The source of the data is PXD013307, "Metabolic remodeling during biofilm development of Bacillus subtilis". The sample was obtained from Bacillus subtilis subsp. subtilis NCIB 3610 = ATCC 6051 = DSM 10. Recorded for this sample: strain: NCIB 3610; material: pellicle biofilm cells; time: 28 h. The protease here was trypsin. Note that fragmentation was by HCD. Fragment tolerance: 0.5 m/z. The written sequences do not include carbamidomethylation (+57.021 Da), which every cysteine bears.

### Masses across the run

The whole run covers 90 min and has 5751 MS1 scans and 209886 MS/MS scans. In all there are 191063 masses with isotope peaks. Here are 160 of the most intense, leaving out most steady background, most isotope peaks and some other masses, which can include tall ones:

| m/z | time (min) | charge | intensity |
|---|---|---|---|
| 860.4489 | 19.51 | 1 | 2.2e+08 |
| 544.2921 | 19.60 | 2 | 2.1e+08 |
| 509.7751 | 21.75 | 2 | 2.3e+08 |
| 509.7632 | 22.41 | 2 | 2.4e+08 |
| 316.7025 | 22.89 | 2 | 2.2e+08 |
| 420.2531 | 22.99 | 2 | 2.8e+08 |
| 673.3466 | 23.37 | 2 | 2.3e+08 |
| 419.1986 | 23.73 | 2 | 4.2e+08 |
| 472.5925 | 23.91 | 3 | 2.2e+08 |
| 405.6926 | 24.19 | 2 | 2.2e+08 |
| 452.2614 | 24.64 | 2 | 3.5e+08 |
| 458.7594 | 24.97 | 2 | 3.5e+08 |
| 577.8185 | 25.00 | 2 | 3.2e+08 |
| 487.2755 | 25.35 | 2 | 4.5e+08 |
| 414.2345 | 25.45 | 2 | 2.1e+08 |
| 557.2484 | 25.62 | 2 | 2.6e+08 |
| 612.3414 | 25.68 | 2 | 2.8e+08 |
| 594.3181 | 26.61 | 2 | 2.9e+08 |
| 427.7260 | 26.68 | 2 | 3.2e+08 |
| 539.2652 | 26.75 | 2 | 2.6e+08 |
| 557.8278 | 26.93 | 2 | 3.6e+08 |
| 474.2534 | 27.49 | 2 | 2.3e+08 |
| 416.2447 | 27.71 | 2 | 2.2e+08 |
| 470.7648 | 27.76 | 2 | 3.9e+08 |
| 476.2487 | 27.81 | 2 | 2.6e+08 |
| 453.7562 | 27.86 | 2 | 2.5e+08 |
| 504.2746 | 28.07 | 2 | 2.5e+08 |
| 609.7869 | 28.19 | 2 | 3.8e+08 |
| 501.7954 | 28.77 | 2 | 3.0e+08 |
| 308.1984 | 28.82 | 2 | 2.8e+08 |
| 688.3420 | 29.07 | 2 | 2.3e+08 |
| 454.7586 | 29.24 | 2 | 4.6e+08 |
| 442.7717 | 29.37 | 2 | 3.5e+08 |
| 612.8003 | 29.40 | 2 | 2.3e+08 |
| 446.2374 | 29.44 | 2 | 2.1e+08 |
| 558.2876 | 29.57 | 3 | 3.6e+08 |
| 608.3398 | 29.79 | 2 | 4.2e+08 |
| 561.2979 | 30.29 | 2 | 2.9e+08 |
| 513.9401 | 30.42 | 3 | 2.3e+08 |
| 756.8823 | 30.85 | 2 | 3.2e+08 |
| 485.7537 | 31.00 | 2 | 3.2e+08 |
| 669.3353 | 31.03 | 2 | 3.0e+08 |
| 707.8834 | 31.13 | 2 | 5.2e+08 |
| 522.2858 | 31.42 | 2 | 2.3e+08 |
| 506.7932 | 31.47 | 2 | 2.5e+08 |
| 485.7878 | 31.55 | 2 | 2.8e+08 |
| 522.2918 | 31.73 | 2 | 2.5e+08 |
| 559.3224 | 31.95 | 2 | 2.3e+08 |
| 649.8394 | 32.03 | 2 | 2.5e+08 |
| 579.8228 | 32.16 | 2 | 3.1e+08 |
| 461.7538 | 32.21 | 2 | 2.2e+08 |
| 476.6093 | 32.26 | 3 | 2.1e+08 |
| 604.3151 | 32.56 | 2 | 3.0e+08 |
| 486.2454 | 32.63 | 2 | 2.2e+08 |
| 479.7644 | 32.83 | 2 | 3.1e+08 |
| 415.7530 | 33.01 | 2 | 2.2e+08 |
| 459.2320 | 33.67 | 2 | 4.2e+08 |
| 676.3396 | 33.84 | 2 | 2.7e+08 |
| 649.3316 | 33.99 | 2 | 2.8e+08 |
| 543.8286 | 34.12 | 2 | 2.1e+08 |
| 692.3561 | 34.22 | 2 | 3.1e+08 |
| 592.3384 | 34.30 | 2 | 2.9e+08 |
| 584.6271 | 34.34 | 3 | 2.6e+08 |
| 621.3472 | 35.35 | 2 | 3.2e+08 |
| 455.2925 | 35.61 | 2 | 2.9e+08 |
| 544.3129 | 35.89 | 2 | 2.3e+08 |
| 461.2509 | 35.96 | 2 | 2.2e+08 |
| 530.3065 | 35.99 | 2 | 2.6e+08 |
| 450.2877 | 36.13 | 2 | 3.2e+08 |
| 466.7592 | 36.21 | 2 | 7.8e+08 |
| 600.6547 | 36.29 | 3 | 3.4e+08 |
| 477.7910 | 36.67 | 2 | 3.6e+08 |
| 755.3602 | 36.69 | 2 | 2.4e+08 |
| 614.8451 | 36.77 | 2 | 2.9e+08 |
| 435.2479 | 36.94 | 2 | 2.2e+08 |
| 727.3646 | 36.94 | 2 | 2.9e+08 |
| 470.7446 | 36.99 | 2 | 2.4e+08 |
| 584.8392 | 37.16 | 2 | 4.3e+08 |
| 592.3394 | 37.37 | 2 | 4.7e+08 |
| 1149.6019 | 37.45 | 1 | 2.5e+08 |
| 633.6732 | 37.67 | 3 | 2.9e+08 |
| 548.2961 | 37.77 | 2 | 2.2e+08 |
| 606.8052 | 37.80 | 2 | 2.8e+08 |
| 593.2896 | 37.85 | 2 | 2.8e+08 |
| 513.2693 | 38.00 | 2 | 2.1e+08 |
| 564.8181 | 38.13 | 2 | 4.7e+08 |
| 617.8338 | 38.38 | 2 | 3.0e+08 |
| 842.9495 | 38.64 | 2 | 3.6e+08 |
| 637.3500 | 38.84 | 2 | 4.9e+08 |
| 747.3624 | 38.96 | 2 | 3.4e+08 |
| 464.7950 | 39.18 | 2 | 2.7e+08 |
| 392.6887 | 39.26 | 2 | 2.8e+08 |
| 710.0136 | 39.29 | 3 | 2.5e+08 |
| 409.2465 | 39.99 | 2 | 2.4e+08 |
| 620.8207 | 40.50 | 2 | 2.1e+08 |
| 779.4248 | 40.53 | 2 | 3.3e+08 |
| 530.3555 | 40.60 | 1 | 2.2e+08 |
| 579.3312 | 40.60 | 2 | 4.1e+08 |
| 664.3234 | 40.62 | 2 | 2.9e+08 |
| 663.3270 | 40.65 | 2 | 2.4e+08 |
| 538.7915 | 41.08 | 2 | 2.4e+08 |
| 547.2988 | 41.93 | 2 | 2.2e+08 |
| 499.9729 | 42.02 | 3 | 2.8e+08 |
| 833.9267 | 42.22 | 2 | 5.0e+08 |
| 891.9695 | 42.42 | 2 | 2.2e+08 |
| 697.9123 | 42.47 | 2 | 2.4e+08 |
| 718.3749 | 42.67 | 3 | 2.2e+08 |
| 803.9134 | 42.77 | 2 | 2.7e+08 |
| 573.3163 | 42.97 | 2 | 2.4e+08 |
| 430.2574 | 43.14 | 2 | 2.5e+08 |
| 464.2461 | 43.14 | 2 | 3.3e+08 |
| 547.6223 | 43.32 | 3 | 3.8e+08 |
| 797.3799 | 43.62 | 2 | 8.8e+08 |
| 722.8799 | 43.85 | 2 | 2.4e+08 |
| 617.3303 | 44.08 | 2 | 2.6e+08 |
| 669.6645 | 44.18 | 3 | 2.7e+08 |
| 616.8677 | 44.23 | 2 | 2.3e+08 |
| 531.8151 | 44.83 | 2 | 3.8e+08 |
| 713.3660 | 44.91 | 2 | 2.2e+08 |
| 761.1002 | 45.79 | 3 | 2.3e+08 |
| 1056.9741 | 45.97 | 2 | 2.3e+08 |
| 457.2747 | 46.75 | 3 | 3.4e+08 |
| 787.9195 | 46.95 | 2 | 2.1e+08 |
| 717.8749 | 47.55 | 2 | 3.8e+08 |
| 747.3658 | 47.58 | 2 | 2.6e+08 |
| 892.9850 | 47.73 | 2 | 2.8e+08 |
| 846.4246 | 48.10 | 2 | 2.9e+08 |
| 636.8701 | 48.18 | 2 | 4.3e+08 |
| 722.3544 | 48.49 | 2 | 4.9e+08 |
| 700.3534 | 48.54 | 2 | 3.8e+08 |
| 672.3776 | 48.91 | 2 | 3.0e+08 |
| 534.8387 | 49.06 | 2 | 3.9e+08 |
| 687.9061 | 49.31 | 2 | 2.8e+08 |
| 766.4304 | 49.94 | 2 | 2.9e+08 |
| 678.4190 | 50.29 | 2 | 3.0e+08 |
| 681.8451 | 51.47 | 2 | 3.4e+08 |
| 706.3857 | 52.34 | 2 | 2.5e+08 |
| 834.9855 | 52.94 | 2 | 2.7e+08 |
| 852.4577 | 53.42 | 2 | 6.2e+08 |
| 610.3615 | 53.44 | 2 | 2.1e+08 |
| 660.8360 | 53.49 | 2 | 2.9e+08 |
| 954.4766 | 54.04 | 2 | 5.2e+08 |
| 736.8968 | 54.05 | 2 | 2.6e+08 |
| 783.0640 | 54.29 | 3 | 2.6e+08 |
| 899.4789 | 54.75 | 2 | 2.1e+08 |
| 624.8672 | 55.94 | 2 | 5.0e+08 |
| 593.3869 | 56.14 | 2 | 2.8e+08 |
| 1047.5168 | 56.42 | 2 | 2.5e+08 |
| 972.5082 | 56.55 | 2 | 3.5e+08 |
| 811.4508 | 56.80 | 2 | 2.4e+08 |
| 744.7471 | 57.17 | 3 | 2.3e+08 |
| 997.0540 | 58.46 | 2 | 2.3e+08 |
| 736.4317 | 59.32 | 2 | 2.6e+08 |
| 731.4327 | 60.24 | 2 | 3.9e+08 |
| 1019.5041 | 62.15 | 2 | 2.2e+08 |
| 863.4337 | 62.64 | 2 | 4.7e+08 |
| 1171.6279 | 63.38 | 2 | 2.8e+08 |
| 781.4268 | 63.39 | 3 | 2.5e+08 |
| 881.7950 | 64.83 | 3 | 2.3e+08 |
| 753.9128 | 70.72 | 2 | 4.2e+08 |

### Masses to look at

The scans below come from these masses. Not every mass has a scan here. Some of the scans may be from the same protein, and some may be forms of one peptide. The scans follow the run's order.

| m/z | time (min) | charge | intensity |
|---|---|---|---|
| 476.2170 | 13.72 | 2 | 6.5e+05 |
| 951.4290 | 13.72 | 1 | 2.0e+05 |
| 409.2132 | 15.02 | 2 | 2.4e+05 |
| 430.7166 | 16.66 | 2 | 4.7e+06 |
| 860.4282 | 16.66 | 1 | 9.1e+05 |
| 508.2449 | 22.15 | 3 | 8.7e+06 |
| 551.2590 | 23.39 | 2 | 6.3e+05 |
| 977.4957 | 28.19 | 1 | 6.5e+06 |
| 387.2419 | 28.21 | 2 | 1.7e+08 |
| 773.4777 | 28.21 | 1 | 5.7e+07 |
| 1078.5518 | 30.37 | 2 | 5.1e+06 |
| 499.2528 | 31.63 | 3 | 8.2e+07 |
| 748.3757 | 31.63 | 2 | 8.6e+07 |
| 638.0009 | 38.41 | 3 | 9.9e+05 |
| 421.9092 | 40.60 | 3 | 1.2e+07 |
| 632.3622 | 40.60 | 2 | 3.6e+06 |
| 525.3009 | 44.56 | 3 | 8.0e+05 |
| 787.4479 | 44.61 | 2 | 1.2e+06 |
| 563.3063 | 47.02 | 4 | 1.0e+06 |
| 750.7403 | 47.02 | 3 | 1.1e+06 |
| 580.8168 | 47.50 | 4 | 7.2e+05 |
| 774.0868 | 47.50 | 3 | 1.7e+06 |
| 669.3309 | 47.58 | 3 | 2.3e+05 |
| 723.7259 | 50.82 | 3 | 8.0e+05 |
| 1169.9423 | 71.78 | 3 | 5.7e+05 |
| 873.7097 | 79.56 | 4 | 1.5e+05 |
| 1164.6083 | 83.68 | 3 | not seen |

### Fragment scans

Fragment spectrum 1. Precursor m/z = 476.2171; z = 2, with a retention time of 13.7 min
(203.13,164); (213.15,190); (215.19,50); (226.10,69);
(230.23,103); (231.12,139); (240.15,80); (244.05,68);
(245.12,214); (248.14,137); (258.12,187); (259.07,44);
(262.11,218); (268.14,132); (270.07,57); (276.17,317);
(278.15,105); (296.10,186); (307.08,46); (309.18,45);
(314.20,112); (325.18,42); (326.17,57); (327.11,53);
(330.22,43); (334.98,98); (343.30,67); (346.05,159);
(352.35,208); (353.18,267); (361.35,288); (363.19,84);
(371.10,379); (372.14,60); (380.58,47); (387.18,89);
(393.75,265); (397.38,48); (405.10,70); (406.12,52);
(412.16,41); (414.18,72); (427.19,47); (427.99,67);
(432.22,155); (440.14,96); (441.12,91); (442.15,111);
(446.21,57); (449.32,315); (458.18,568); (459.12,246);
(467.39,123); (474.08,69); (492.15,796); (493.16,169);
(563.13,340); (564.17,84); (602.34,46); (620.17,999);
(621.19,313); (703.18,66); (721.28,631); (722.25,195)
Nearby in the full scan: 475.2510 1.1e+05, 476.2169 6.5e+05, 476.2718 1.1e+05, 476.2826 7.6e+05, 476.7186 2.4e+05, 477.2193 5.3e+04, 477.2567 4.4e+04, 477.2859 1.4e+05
Fragment assignments: {"276.17": "y2+ +EK", "405.10": "y3+ +E", "492.15": "y4+ +S", "563.13": "y5+ +A", "620.17": "y6+ +G", "721.28": "y7+ +T", "361.35": "y7++", "231.12": "b2+ +ET", "258.12": "y2-H2O+", "387.18": "y3-H2O+", "474.08": "y4-H2O+", "602.34": "y6-H2O+", "703.18": "y7-H2O+", "213.15": "b2-H2O+", "314.20": "b3-H2O+", "371.10": "b4-H2O+", "442.15": "b5-H2O+", "203.13": "a2+", "467.39": "prec-H2O++", "372.14": "b4-H2O+ isotope", "493.16": "y4+ isotope", "564.17": "y5+ isotope", "621.19": "y6+ isotope", "722.25": "y7+ isotope"}
Shortlist:
1. ETTGASEEK (confidence 0.99)
Source protein: 2-hydroxymuconate tautomerase (ywhB, P70994)

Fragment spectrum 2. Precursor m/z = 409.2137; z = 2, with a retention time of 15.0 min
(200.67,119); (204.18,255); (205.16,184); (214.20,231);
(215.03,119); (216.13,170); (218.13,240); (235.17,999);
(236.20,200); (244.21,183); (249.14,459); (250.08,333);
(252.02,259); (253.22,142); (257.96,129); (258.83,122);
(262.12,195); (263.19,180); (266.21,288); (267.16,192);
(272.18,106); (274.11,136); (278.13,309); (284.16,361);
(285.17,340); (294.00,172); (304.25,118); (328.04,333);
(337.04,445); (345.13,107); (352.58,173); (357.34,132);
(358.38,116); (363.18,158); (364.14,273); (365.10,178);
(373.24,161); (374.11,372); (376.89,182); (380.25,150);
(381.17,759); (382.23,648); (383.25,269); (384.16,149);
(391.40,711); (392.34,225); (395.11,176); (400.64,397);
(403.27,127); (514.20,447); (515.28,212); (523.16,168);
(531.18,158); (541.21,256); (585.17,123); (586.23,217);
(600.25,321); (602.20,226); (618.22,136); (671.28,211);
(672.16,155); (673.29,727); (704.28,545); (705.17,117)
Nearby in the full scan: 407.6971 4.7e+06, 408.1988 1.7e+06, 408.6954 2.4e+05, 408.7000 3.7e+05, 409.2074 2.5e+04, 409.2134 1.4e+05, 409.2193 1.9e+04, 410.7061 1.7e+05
Fragment assignments: -
Shortlist: unassigned

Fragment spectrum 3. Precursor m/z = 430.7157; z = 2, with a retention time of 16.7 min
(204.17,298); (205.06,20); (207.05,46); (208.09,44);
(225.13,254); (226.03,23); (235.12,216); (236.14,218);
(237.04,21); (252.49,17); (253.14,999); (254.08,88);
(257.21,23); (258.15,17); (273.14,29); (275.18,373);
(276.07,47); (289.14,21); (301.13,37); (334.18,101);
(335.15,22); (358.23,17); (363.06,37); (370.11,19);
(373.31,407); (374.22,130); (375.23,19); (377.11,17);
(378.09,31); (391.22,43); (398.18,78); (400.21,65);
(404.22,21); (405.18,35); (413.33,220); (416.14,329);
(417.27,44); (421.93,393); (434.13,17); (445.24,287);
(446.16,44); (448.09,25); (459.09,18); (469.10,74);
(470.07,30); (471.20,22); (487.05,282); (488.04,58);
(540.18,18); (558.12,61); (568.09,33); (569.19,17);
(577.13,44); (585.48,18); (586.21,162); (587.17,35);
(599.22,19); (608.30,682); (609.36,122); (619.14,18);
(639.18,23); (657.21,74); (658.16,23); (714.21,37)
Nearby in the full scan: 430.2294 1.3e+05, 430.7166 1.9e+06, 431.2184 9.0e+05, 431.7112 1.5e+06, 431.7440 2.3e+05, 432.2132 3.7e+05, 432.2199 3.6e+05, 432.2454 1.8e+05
Fragment assignments: {"204.17": "y2+ +GK", "275.18": "y3+ +A", "374.22": "y4+ +V", "445.24": "y5+ +A", "608.30": "y6+ +Y", "373.31": "y7++ +H", "253.14": "b2+ +DH", "416.14": "b3+ +Y", "487.05": "b4+ +A", "586.21": "b5+ +V", "657.21": "b6+ +A", "714.21": "b7+ +G", "257.21": "y3-H2O+", "235.12": "b2-H2O+", "398.18": "b3-H2O+", "469.10": "b4-H2O+", "639.18": "b6-H2O+", "225.13": "a2+", "421.93": "prec-H2O++", "375.23": "y4+ isotope", "417.27": "b3+ isotope", "446.16": "y5+ isotope", "470.07": "b4-H2O+ isotope", "488.04": "b4+ isotope", "587.17": "b5+ isotope", "609.36": "y6+ isotope", "658.16": "b6+ isotope"}
Shortlist:
1. DHYAVAGK (confidence 0.99)
Source protein: 2-hydroxymuconate tautomerase (ywhB, P70994)

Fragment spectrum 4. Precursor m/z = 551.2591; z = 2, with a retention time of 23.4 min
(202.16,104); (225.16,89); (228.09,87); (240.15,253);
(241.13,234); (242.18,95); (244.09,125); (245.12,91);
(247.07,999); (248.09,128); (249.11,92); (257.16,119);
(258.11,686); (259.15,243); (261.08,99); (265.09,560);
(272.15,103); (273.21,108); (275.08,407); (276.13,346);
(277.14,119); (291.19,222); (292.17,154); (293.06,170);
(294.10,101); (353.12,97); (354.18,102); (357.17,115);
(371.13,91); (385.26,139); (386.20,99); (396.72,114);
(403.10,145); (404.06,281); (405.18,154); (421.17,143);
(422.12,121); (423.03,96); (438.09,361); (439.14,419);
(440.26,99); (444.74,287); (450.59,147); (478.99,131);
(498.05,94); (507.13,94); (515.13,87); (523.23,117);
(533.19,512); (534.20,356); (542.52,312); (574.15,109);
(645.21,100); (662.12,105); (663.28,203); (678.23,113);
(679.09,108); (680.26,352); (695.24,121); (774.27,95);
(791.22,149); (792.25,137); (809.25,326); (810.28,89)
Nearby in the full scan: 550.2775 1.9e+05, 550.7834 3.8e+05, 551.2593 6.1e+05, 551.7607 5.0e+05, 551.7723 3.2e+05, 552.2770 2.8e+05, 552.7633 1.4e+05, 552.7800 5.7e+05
Fragment assignments: {"809.25": "y6+", "293.06": "b2+ +EY", "421.17": "b3+ +Q", "275.08": "b2-H2O+", "403.10": "b3-H2O+", "404.06": "b3-NH3+", "695.24": "b5-H2O+", "265.09": "a2+", "542.52": "prec-H2O++", "810.28": "y6+ isotope"}
Shortlist:
1. EYQEYIEK (confidence 0.45)
2. something else (confidence 0.55)
Source protein: Conjugation protein (SC09_contig8orf00216, A0A0D1KEC1), if the peptide is right

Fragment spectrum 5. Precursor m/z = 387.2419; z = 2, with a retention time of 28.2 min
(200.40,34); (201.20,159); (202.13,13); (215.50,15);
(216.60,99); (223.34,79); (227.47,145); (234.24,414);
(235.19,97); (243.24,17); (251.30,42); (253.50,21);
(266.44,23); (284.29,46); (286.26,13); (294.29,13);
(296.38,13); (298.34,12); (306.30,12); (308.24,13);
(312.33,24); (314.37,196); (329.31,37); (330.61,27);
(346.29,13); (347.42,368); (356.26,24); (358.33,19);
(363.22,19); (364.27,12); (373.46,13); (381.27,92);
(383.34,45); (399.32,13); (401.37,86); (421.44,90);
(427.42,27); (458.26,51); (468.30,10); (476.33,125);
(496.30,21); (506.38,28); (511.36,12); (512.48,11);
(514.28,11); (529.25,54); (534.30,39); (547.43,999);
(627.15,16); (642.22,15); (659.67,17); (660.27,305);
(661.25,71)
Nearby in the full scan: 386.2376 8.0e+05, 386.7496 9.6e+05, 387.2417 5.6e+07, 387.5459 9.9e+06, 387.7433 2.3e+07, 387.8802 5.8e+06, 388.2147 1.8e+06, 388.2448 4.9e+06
Fragment assignments: {"234.24": "y2+ +SK", "347.42": "y3+ +L", "476.33": "y4+ +E", "547.43": "y5+ +A", "660.27": "y6+ +I", "227.47": "b2+ +LI", "427.42": "b4+ +AE", "329.31": "y3-H2O+", "458.26": "y4-H2O+", "529.25": "y5-H2O+", "661.25": "y6+ isotope"}
Shortlist:
1. LIAELSK (confidence 0.95)
Source protein: Pyridoxal 5'-phosphate synthase subunit PdxS (pdxS, P37527)

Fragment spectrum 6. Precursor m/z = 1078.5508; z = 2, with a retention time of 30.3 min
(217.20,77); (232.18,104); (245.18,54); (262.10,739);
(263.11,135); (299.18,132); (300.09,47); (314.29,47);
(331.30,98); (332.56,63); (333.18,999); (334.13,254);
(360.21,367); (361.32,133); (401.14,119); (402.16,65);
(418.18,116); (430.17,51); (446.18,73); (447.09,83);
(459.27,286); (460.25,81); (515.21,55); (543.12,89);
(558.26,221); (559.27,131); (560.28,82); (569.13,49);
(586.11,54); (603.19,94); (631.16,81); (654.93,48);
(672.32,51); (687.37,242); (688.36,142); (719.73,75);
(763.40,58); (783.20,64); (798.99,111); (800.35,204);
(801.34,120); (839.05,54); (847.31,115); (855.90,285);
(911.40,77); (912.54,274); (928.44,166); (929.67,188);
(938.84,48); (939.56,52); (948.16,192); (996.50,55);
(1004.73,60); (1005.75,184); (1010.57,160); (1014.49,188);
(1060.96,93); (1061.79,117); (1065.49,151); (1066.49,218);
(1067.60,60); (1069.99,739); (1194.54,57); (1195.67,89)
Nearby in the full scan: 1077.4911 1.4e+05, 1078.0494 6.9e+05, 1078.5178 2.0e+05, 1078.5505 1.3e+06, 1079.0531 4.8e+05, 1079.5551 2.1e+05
Fragment assignments: {"262.10": "y2+ +GW", "418.18": "y3+ +R", "1066.49": "b10+", "1194.54": "b11+ +Q", "948.16": "b16++", "245.18": "y2-NH3+", "401.14": "y3-NH3+", "1069.99": "prec-H2O++", "1067.60": "b10+ isotope"}
Shortlist:
1. GIEISNLLPEQRMQERGW (confidence 0.35)
2. something else (confidence 0.65)
Source protein: Pyridoxal 5'-phosphate synthase subunit PdxS (pdxS, P37527), if the peptide is right

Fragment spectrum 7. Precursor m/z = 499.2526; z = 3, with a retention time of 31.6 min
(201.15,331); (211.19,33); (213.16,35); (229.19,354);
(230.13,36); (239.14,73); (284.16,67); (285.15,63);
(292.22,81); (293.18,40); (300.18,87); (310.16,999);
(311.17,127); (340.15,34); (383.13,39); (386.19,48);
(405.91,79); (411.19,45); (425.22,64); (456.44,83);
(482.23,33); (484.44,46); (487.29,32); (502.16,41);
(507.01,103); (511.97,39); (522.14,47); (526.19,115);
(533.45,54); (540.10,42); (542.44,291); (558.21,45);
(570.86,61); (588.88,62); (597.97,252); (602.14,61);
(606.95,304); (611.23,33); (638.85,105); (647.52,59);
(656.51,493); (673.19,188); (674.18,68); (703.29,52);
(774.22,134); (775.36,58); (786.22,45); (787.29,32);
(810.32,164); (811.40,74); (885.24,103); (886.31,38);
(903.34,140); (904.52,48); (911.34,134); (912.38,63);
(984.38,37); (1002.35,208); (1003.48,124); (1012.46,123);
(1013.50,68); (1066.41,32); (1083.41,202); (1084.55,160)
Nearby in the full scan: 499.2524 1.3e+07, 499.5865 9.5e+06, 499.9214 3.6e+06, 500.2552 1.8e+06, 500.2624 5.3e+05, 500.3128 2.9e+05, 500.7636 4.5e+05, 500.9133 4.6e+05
Fragment assignments: {"310.16": "y2+ +YK", "425.22": "y3+ +D", "213.16": "y3++", "526.19": "y4+ +T", "673.19": "y5+ +F", "810.32": "y6+ +H", "911.34": "y7+ +T", "456.44": "y7++", "1012.46": "y8+ +T", "507.01": "y8++", "1083.41": "y9+ +A", "542.44": "y9++", "606.95": "y10++ +E", "656.51": "y11++ +V", "284.16": "b3+ +AIV", "1066.41": "y9-NH3+", "674.18": "y5+ isotope", "811.40": "y6+ isotope", "912.38": "y7+ isotope", "1013.50": "y8+ isotope", "1084.55": "y9+ isotope"}
Shortlist:
1. AIVEATTHFTDYK (confidence 0.99)
Source protein: Pyridoxal 5'-phosphate synthase subunit PdxS (pdxS, P37527)

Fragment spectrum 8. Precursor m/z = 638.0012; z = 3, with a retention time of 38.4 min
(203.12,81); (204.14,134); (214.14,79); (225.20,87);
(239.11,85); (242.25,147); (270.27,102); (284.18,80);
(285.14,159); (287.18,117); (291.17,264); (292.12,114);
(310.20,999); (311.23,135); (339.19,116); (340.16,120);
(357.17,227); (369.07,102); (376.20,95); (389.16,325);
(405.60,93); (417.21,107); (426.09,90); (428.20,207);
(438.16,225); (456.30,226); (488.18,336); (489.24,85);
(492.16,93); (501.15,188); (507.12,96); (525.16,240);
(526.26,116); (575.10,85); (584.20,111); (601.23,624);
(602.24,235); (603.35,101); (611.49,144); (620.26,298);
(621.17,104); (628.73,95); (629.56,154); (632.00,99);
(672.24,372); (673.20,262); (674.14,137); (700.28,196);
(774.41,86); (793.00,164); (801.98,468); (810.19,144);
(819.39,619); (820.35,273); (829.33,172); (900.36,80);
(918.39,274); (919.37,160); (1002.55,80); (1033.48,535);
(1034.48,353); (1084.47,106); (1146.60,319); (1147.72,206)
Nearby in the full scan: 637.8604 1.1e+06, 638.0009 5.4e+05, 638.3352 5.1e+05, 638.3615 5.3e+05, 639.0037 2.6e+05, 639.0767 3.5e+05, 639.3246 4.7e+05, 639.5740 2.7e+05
Relative to scan 7, the neutral mass is about 416.25 Da heavier. Recurring here: scan 7's y2+, y5+, y6+, y7++ and y8++. Shifted by that mass: scan 7's b3+ to 700.28 (b6+ here).
Fragment assignments: {"310.20": "y2+ +YK", "673.20": "y5+ +FTD", "810.19": "y6+ +H", "405.60": "y6++", "456.30": "y7++ +T", "507.12": "y8++ +T", "417.21": "b3+ +FAK[+70.0419]", "488.18": "b4+ +A", "601.23": "b5+ +I", "700.28": "b6+ +V", "829.33": "b7+ +E", "900.36": "b8+ +A", "501.15": "b9++ +T", "620.26": "b11++ +TH", "801.98": "b14++ +FTD", "584.20": "b5-NH3+", "492.16": "b9-H2O++", "1084.47": "b10-H2O+", "389.16": "a3+", "632.00": "prec-H2O+++", "489.24": "b4+ isotope", "602.24": "b5+ isotope", "674.14": "y5+ isotope"}
Shortlist:
1. FAK[+70.0419]AIVEATTHFTDYK (confidence 0.65)
2. something else (confidence 0.35)
Source protein: Pyridoxal 5'-phosphate synthase subunit PdxS (pdxS, P37527), if the peptide is right

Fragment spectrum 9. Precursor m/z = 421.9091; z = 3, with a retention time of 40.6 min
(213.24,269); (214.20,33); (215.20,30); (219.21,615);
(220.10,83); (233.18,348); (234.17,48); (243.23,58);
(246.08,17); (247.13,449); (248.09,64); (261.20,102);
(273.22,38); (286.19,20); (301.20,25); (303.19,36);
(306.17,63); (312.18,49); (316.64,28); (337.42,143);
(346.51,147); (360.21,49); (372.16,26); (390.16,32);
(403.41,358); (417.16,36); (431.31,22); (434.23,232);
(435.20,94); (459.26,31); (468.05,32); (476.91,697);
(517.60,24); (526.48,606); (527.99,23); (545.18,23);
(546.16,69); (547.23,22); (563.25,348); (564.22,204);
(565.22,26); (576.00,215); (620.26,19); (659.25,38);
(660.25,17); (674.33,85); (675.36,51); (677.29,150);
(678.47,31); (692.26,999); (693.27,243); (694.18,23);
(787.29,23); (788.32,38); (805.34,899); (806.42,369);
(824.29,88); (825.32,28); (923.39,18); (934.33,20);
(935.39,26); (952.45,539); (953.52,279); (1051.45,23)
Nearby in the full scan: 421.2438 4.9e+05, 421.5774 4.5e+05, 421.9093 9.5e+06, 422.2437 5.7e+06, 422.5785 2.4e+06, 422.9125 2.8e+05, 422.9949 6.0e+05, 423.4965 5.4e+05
Fragment assignments: {"303.19": "y2+ +RK", "434.23": "y3+ +M", "563.25": "y4+ +E", "692.26": "y5+ +E", "346.51": "y5++", "805.34": "y6+ +I", "403.41": "y6++", "952.45": "y7+ +F", "476.91": "y7++", "1051.45": "y8+ +V", "526.48": "y8++", "576.00": "y9++ +V", "213.24": "b2+ +IV", "312.18": "b3+ +V", "459.26": "b4+ +F", "286.19": "y2-NH3+", "417.16": "y3-NH3+", "545.18": "y4-H2O+", "674.33": "y5-H2O+", "788.32": "y6-NH3+", "935.39": "y7-NH3+", "431.31": "a4+", "435.20": "y3+ isotope", "693.27": "y5+ isotope", "806.42": "y6+ isotope", "953.52": "y7+ isotope"}
Shortlist:
1. IVVFIEEMRK (confidence 0.99)
Source protein: 2-hydroxymuconate tautomerase (ywhB, P70994)

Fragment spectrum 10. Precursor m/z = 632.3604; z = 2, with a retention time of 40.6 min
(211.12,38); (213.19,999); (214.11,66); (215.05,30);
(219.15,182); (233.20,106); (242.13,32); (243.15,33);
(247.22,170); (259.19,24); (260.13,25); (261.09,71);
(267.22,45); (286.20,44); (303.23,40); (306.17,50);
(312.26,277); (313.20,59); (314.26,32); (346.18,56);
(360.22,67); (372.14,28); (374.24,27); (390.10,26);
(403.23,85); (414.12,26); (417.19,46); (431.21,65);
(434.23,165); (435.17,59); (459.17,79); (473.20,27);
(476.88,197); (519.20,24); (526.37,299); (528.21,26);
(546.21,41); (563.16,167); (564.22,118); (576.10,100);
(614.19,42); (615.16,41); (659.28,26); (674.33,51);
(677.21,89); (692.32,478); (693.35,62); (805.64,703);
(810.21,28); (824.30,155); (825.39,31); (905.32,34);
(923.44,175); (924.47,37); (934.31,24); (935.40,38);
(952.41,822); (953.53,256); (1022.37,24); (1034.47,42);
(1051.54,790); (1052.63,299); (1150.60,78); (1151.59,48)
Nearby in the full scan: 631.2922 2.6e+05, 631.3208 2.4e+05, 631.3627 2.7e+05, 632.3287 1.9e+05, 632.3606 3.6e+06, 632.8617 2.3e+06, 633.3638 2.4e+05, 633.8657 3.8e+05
Same neutral mass as scan 9, at another charge and at about the same time. The peaks in common include scan 9's y5+, y6+, y6++, y7+, y7++, y8+, y8++ and y9++.
Fragment assignments: {"303.23": "y2+ +RK", "434.23": "y3+ +M", "563.16": "y4+ +E", "692.32": "y5+ +E", "805.64": "y6+ +I", "403.23": "y6++", "952.41": "y7+ +F", "476.88": "y7++", "1051.54": "y8+ +V", "526.37": "y8++", "1150.60": "y9+ +V", "576.10": "y9++", "213.19": "b2+ +IV", "312.26": "b3+ +V", "459.17": "b4+ +F", "286.20": "y2-NH3+", "417.19": "y3-NH3+", "546.21": "y4-NH3+", "674.33": "y5-H2O+", "935.40": "y7-NH3+", "1034.47": "y8-NH3+", "431.21": "a4+", "435.17": "y3+ isotope", "693.35": "y5+ isotope", "953.53": "y7+ isotope", "1052.63": "y8+ isotope", "1151.59": "y9+ isotope"}
Shortlist:
1. IVVFIEEMRK (confidence 0.99)
Source protein: 2-hydroxymuconate tautomerase (ywhB, P70994)

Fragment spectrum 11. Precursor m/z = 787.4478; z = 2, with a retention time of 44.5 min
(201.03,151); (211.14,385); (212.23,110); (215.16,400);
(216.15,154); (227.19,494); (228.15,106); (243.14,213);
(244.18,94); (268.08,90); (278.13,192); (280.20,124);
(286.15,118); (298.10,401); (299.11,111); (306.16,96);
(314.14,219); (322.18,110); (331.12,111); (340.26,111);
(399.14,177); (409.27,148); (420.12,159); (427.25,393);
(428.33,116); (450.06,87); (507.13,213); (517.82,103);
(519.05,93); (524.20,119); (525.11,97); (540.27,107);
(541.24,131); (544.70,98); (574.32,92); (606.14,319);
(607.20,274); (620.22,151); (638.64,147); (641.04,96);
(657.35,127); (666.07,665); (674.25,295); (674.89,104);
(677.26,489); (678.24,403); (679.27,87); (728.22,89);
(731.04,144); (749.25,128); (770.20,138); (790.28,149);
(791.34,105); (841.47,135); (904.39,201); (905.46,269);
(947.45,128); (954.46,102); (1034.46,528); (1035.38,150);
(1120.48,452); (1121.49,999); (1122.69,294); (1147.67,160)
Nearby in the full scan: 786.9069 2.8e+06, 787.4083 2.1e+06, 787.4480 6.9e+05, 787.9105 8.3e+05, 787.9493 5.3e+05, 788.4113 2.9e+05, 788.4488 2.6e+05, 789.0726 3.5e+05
Against scan 5, the neutral mass is about 800.41 Da heavier. Recurring here: that scan's b2+ and b4+. Moved by the same mass: that scan's y2+ to 1034.46 (y9+ here), y3+ to 1147.67 (y10+ here).
Fragment assignments: {"278.13": "y2+ +MK", "450.06": "y4+ +TA", "507.13": "y5+ +G", "620.22": "y6+ +L", "749.25": "y7+ +E", "947.45": "y8+ +K[+70.0419]", "1034.46": "y9+ +S", "517.82": "y9++", "1147.67": "y10+ +L", "574.32": "y10++", "731.04": "y13++ +IAE", "227.19": "b2+ +LI", "298.10": "b3+ +A", "427.25": "b4+ +E", "540.27": "b5+ +L", "954.46": "b8+ +SK[+70.0419]E", "331.12": "y3-H2O+", "280.20": "b3-H2O+", "409.27": "b4-H2O+", "399.14": "a4+", "428.33": "b4+ isotope", "1035.38": "y9+ isotope"}
Shortlist:
1. LIAELSK[+70.0419]ELGTAMK (confidence 0.90)
Source protein: Pyridoxal 5'-phosphate synthase subunit PdxS (pdxS, P37527)

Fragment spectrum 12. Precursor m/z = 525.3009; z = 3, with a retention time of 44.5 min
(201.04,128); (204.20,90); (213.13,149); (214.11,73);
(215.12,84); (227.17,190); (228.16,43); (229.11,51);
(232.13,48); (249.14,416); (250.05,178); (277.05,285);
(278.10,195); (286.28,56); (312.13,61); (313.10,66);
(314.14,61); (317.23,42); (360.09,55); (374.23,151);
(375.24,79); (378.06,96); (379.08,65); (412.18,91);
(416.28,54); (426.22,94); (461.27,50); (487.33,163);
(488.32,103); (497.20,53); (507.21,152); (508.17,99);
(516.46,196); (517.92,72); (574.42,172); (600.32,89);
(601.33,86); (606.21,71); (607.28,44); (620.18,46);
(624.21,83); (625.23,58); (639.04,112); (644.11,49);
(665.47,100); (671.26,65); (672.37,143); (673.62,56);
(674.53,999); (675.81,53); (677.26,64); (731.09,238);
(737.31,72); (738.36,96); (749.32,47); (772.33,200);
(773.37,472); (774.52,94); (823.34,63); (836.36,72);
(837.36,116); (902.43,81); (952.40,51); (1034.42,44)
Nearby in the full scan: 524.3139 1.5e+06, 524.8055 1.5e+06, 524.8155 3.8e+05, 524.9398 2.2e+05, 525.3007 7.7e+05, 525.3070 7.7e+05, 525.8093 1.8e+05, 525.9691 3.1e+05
The same neutral mass as scan 11, at another charge and at about the same time. Shared peaks include scan 11's b2+, y5+, y6+, y7+, y9+, y9++, y10++ and y13++.
Fragment assignments: {"507.21": "y5+", "620.18": "y6+ +L", "749.32": "y7+ +E", "1034.42": "y9+ +SK[+70.0419]", "517.92": "y9++", "574.42": "y10++ +L", "639.04": "y11++ +E", "674.53": "y12++ +A", "731.09": "y13++ +I", "227.17": "b2+ +LI", "665.47": "y12-H2O++"}
Shortlist:
1. LIAELSK[+70.0419]ELGTAMK (confidence 0.65)
2. something else (confidence 0.35)
Source protein: Pyridoxal 5'-phosphate synthase subunit PdxS (pdxS, P37527), if the peptide is right

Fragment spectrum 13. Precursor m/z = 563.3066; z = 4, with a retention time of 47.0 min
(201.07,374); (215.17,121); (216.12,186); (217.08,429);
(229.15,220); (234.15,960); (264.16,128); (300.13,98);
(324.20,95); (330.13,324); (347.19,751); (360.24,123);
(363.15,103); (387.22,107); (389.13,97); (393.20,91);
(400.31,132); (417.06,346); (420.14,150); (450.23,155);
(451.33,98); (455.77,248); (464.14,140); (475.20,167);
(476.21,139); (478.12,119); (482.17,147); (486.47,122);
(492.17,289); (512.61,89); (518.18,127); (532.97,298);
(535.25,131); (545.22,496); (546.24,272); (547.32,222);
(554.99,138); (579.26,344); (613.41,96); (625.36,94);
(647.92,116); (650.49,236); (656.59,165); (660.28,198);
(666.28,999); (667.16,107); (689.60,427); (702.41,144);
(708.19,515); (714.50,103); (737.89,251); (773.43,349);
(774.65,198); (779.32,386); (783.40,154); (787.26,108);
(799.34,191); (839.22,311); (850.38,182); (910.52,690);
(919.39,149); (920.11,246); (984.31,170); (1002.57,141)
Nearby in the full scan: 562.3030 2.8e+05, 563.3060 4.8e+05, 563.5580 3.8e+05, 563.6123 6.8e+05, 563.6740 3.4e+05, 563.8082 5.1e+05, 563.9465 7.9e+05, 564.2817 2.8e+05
Compared with scan 5, the neutral mass is about 1476.73 Da heavier. Recurring here: that scan's y2+, y3+ and y6+.
Fragment assignments: {"234.15": "y2+ +SK", "347.19": "y3+ +L", "660.28": "y6+ +IAE", "773.43": "y7+ +L", "532.97": "y9++ +YK", "714.50": "y12++ +FTD", "783.40": "y13++ +H", "919.39": "y16++ +ATT", "984.31": "y17++ +E", "656.59": "y17+++", "689.60": "y18+++ +V", "216.12": "y2-H2O+", "666.28": "b12-H2O++"}
Shortlist:
1. AIVEATTHFTDYKLIAELSK (confidence 0.99)
Source protein: Pyridoxal 5'-phosphate synthase subunit PdxS (pdxS, P37527)

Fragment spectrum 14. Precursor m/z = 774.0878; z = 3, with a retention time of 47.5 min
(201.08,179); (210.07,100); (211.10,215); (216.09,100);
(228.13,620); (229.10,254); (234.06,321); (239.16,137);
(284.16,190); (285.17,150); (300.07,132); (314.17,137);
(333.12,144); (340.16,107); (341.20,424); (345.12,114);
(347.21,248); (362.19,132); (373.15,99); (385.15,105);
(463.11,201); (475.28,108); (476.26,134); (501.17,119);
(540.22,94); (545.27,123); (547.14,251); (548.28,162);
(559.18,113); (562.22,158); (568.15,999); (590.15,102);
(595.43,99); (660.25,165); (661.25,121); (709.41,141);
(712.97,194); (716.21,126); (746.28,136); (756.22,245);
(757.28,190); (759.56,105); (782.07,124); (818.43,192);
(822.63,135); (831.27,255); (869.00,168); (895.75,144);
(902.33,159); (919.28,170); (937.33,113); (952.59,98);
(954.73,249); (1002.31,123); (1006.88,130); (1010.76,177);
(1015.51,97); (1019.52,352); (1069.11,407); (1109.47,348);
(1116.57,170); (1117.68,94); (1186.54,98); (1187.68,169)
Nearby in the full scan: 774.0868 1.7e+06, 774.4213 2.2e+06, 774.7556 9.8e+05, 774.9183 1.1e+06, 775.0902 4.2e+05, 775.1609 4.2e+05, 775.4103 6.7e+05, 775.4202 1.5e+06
Relative to scan 13, the neutral mass is about 70.04 Da heavier. Recurring here: that scan's y2+, y3+ and y6+. Shifted by that mass, divided by the ion's charge: scan 13's y9++ to 568.15, y13++ to 818.43, y16++ to 954.73, y17++ to 1019.52, y18+++ to 712.97.
Fragment assignments: {"234.06": "y2+ +SK", "347.21": "y3+ +L", "476.26": "y4+ +E", "547.14": "y5+ +A", "660.25": "y6+ +I", "568.15": "y9++ +YK[+70.0419]L", "818.43": "y13++", "919.28": "y15++ +TT", "954.73": "y16++ +A", "1019.52": "y17++ +E", "712.97": "y18+++ +V", "284.16": "b3+ +AIV", "1186.54": "b11+", "831.27": "b14++ +YK[+70.0419]L", "216.09": "y2-H2O+"}
Shortlist:
1. AIVEATTHFTDYK[+70.0419]LIAELSK (confidence 0.90)
Source protein: Pyridoxal 5'-phosphate synthase subunit PdxS (pdxS, P37527)

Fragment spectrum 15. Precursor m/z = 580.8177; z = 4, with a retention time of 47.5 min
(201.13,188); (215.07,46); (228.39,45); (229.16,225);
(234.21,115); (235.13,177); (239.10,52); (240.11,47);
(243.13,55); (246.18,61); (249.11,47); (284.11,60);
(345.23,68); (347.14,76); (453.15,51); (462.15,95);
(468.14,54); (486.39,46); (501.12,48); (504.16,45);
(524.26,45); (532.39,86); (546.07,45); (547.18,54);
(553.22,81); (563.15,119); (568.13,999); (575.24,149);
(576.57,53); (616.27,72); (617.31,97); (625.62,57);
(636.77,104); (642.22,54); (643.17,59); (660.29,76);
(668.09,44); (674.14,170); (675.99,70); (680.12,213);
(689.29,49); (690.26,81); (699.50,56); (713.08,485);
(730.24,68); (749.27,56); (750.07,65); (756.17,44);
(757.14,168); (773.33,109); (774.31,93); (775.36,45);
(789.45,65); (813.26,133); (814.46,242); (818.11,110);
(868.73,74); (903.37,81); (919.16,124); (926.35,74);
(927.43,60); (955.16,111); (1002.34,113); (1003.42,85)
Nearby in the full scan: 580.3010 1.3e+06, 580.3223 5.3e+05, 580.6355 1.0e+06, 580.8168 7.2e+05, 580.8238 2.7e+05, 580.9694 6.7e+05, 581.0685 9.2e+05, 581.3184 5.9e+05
The same neutral mass as scan 14, in a different charge state and at about the same time. Shared peaks include scan 14's y2+, y3+, y5+, y6+, y9++, y13++, y15++ and y18+++.
Fragment assignments: {"234.21": "y2+ +SK", "347.14": "y3+ +L", "547.18": "y5+ +AE", "660.29": "y6+ +I", "773.33": "y7+ +L", "568.13": "y9++ +YK[+70.0419]", "625.62": "y10++ +D", "818.11": "y13++ +HFT", "868.73": "y14++ +T", "919.16": "y15++ +T", "636.77": "y16+++ +A", "713.08": "y18+++ +VE", "284.11": "b3+ +AIV"}
Shortlist:
1. AIVEATTHFTDYK[+70.0419]LIAELSK (confidence 0.85)
2. something else (confidence 0.15)
Source protein: Pyridoxal 5'-phosphate synthase subunit PdxS (pdxS, P37527)

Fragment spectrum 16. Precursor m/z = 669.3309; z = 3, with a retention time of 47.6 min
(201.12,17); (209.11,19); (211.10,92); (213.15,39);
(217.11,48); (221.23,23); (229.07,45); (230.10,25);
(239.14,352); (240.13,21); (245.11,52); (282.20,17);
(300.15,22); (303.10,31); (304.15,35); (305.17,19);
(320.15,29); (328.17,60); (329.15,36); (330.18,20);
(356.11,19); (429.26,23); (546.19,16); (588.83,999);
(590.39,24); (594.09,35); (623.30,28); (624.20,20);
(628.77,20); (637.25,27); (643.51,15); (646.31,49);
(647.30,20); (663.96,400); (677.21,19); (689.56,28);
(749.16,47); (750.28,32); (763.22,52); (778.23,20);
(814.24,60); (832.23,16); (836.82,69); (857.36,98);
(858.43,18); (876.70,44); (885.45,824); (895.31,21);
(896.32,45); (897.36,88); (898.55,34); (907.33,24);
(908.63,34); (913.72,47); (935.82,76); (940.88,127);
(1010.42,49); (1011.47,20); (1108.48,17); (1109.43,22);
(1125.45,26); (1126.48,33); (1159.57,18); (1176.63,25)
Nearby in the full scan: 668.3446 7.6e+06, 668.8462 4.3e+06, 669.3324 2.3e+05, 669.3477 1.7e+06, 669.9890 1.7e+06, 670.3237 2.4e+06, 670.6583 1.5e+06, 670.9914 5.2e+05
Fragment assignments: -
Shortlist: unidentified

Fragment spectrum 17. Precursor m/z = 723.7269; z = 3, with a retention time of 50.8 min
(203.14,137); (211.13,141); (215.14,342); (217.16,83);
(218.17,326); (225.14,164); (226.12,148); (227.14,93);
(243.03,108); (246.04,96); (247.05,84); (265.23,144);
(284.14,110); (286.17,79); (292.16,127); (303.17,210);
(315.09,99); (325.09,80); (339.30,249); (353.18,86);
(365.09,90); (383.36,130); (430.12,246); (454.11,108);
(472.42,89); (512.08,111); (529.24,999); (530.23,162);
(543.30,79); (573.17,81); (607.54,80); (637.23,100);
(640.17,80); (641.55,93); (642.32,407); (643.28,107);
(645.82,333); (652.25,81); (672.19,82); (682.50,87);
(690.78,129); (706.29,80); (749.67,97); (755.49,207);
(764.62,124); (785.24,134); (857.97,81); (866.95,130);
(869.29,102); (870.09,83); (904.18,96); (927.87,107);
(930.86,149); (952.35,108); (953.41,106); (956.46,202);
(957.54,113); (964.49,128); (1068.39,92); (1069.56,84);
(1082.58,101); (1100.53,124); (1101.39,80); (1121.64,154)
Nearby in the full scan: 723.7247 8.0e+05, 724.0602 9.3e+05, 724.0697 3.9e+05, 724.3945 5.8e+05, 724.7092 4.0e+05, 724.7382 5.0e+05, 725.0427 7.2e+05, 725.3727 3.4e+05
Fragment assignments: {"303.17": "y2+ +QR", "529.24": "y4+ +PE", "265.23": "y4++", "642.32": "y5+ +L", "956.46": "y8+ +SNL", "964.49": "y17++", "243.03": "b2+ +EL", "1100.53": "b10+", "607.54": "b11++ +I", "764.62": "b14++ +SNL", "286.17": "y2-NH3+", "215.14": "a2+", "755.49": "y6+ or b14-H2O++", "530.23": "y4+ isotope", "643.28": "y5+ isotope", "957.54": "y8+ isotope", "1101.39": "b10+ isotope"}
Shortlist:
1. ELGTAMK[+70.0419]GIEISNLLPEQR (confidence 0.85)
2. something else (confidence 0.15)
Source protein: Pyridoxal 5'-phosphate synthase subunit PdxS (pdxS, P37527)

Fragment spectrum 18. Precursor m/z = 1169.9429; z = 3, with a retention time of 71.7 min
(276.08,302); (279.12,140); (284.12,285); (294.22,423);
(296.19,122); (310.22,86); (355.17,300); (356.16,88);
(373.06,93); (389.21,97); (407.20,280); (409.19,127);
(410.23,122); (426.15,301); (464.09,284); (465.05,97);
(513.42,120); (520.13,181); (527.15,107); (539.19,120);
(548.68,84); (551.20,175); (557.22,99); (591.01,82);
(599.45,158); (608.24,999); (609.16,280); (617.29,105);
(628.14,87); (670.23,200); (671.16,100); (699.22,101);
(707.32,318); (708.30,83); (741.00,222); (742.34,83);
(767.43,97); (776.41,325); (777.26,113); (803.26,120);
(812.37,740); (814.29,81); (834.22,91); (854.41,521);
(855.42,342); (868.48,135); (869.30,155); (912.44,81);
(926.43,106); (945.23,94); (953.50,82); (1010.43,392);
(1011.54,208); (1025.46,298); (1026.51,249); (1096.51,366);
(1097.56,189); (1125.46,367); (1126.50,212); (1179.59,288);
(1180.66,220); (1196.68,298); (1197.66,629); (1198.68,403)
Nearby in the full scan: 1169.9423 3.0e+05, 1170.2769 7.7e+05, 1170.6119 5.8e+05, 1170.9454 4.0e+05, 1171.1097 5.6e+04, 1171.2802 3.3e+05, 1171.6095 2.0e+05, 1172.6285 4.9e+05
Fragment assignments: {"294.22": "y2+ +FK", "407.20": "y3+ +I", "464.09": "y4+ +G", "551.20": "y5+ +S", "608.24": "y6+ +G", "707.32": "y7+ +V", "854.41": "y8+ +F", "953.50": "y9+ +V", "1010.43": "y10+ +G", "1125.46": "y11+ +D", "1196.68": "y12+ +A", "310.22": "b3+ +LPV", "409.19": "b4+ +V", "670.23": "b6+ +NF", "812.37": "b8+ +AA", "869.30": "b9+ +G", "926.43": "b10+ +G", "1025.46": "b11+ +V", "1096.51": "b12+ +A", "1197.66": "b13+ +T", "776.41": "b17++", "868.48": "b19++ +AL", "389.21": "y3-H2O+", "276.08": "y2-H2O+ or y5++", "1179.59": "b13-H2O+ or y12-NH3+", "465.05": "y4+ isotope", "609.16": "y6+ isotope", "671.16": "b6+ isotope", "708.30": "y7+ isotope", "855.42": "y8+ isotope", "1011.54": "y10+ isotope", "1097.56": "b12+ isotope", "1126.50": "y11+ isotope", "1198.68": "b13+ isotope"}
Shortlist:
1. LPVVNFAAGGVATPADAALMM[+15.9949]QLGADGVFVGSGIFK (confidence 0.55)
2. LPVVNFAAGGVATPADAALM[+15.9949]MQLGADGVFVGSGIFK (confidence 0.45)
Too few site-determining ions to place the modification firmly.
Source protein: Pyridoxal 5'-phosphate synthase subunit PdxS (pdxS, P37527)

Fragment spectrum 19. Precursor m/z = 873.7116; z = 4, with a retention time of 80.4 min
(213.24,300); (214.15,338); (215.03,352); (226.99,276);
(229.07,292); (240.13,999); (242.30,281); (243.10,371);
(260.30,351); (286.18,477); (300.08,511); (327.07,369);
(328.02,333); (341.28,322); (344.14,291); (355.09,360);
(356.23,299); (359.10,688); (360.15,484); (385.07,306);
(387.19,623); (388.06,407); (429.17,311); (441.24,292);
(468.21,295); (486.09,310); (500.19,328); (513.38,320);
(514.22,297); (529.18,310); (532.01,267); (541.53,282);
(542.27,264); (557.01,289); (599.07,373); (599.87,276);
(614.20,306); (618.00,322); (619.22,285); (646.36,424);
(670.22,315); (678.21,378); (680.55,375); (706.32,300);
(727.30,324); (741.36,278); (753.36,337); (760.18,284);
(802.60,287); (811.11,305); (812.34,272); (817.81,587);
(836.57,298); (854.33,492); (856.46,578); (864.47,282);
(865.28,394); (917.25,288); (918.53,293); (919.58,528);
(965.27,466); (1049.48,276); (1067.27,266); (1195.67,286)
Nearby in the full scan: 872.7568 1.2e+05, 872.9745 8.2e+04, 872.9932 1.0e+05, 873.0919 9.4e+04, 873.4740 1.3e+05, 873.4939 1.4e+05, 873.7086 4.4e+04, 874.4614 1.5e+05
Fragment assignments: {"854.33": "y8+", "670.22": "b6+", "741.36": "b7+ +A", "836.57": "y8-H2O+"}
Shortlist:
1. LPVVNFAAGGVATPADAALMMQLGADGVFVGSGIFK (confidence 0.60)
2. something else (confidence 0.40)
Source protein: Pyridoxal 5'-phosphate synthase subunit PdxS (pdxS, P37527), if the peptide is right

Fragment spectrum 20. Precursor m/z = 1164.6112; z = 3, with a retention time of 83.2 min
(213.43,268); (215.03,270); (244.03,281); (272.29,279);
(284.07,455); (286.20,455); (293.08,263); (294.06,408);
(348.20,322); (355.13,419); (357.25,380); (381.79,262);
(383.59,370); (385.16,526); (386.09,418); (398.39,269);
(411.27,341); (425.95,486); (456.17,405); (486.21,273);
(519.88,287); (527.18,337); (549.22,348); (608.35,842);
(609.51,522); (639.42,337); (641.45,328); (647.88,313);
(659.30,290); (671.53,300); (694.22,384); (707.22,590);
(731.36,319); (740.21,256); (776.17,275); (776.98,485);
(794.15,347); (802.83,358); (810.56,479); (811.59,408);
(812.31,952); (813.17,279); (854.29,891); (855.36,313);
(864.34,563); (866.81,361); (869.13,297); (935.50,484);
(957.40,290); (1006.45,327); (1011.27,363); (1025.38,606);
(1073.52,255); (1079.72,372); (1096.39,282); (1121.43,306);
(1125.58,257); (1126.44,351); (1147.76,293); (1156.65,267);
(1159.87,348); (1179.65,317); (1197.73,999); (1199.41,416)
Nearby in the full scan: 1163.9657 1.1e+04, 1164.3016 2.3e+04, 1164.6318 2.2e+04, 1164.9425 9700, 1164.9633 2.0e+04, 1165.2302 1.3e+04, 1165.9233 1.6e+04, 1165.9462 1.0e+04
Fragment assignments: {"294.06": "y2+ +FK", "608.35": "y6+", "707.22": "y7+ +V", "854.29": "y8+ +F", "1125.58": "y11+ +DGV", "935.50": "y18++", "1006.45": "y20++ +AA", "812.31": "b8+", "1025.38": "b11+ +GGV", "1096.39": "b12+ +A", "293.08": "b3-NH3+", "802.83": "b18-H2O++", "813.17": "b8+ isotope", "855.36": "y8+ isotope"}
Shortlist:
1. LPVVNFAAGGVATPADAALMMQLGADGVFVGSGIFK (confidence 0.90)
Source protein: Pyridoxal 5'-phosphate synthase subunit PdxS (pdxS, P37527)

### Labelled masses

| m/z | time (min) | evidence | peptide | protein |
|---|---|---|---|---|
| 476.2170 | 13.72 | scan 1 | ETTGASEEK | ywhB |
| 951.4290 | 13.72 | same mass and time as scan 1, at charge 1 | ETTGASEEK | ywhB |
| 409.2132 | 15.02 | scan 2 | unlabelled | - |
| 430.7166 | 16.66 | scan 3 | DHYAVAGK | ywhB |
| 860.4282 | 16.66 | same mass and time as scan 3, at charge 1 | DHYAVAGK | ywhB |
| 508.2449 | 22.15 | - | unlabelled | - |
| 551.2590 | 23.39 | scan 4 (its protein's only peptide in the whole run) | EYQEYIEK (only a guess) | Conjugation protein (A0A0D1KEC1), if the peptide is right (rests on one peptide) |
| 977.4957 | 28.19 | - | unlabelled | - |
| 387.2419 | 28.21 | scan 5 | LIAELSK | pdxS |
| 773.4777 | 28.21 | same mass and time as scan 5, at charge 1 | LIAELSK | pdxS |
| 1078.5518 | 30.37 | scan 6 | GIEISNLLPEQRMQERGW (only a guess) | pdxS, if the peptide is right |
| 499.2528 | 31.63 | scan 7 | AIVEATTHFTDYK | pdxS |
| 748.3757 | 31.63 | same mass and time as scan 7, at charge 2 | AIVEATTHFTDYK | pdxS |
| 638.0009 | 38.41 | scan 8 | FAK[+70.0419]AIVEATTHFTDYK (uncertain) | pdxS, if the peptide is right |
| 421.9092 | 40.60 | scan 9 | IVVFIEEMRK | ywhB |
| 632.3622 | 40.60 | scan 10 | IVVFIEEMRK | ywhB |
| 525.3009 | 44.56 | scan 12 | LIAELSK[+70.0419]ELGTAMK (uncertain) | pdxS, if the peptide is right |
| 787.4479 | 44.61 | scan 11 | LIAELSK[+70.0419]ELGTAMK | pdxS |
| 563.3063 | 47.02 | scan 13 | AIVEATTHFTDYKLIAELSK | pdxS |
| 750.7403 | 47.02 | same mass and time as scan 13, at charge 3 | AIVEATTHFTDYKLIAELSK | pdxS |
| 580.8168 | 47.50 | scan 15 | AIVEATTHFTDYK[+70.0419]LIAELSK | pdxS |
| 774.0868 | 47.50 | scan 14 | AIVEATTHFTDYK[+70.0419]LIAELSK | pdxS |
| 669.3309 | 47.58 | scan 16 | unlabelled | - |
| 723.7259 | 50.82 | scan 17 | ELGTAMK[+70.0419]GIEISNLLPEQR | pdxS |
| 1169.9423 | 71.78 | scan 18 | LPVVNFAAGGVATPADAALMM[+15.9949]QLGADGVFVGSGIFK (site uncertain) | pdxS |
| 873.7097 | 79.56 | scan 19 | LPVVNFAAGGVATPADAALMMQLGADGVFVGSGIFK (uncertain) | pdxS, if the peptide is right |
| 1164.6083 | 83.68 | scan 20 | LPVVNFAAGGVATPADAALMMQLGADGVFVGSGIFK | pdxS |

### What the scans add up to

- Scans 1, 3, 9 and 10: 3 peptides of 2-hydroxymuconate tautomerase (ywhB, P70994). These scans cover residues 30-56 of its 62 residues.
- Scans 5, 7, 11, 13, 14, 15, 17, 18 and 20: 6 peptides of Pyridoxal 5'-phosphate synthase subunit PdxS (pdxS, P37527). These scans cover residues 205-240 and 250-288 of its 294 residues. Scans 6, 8, 12 and 19 may belong here too.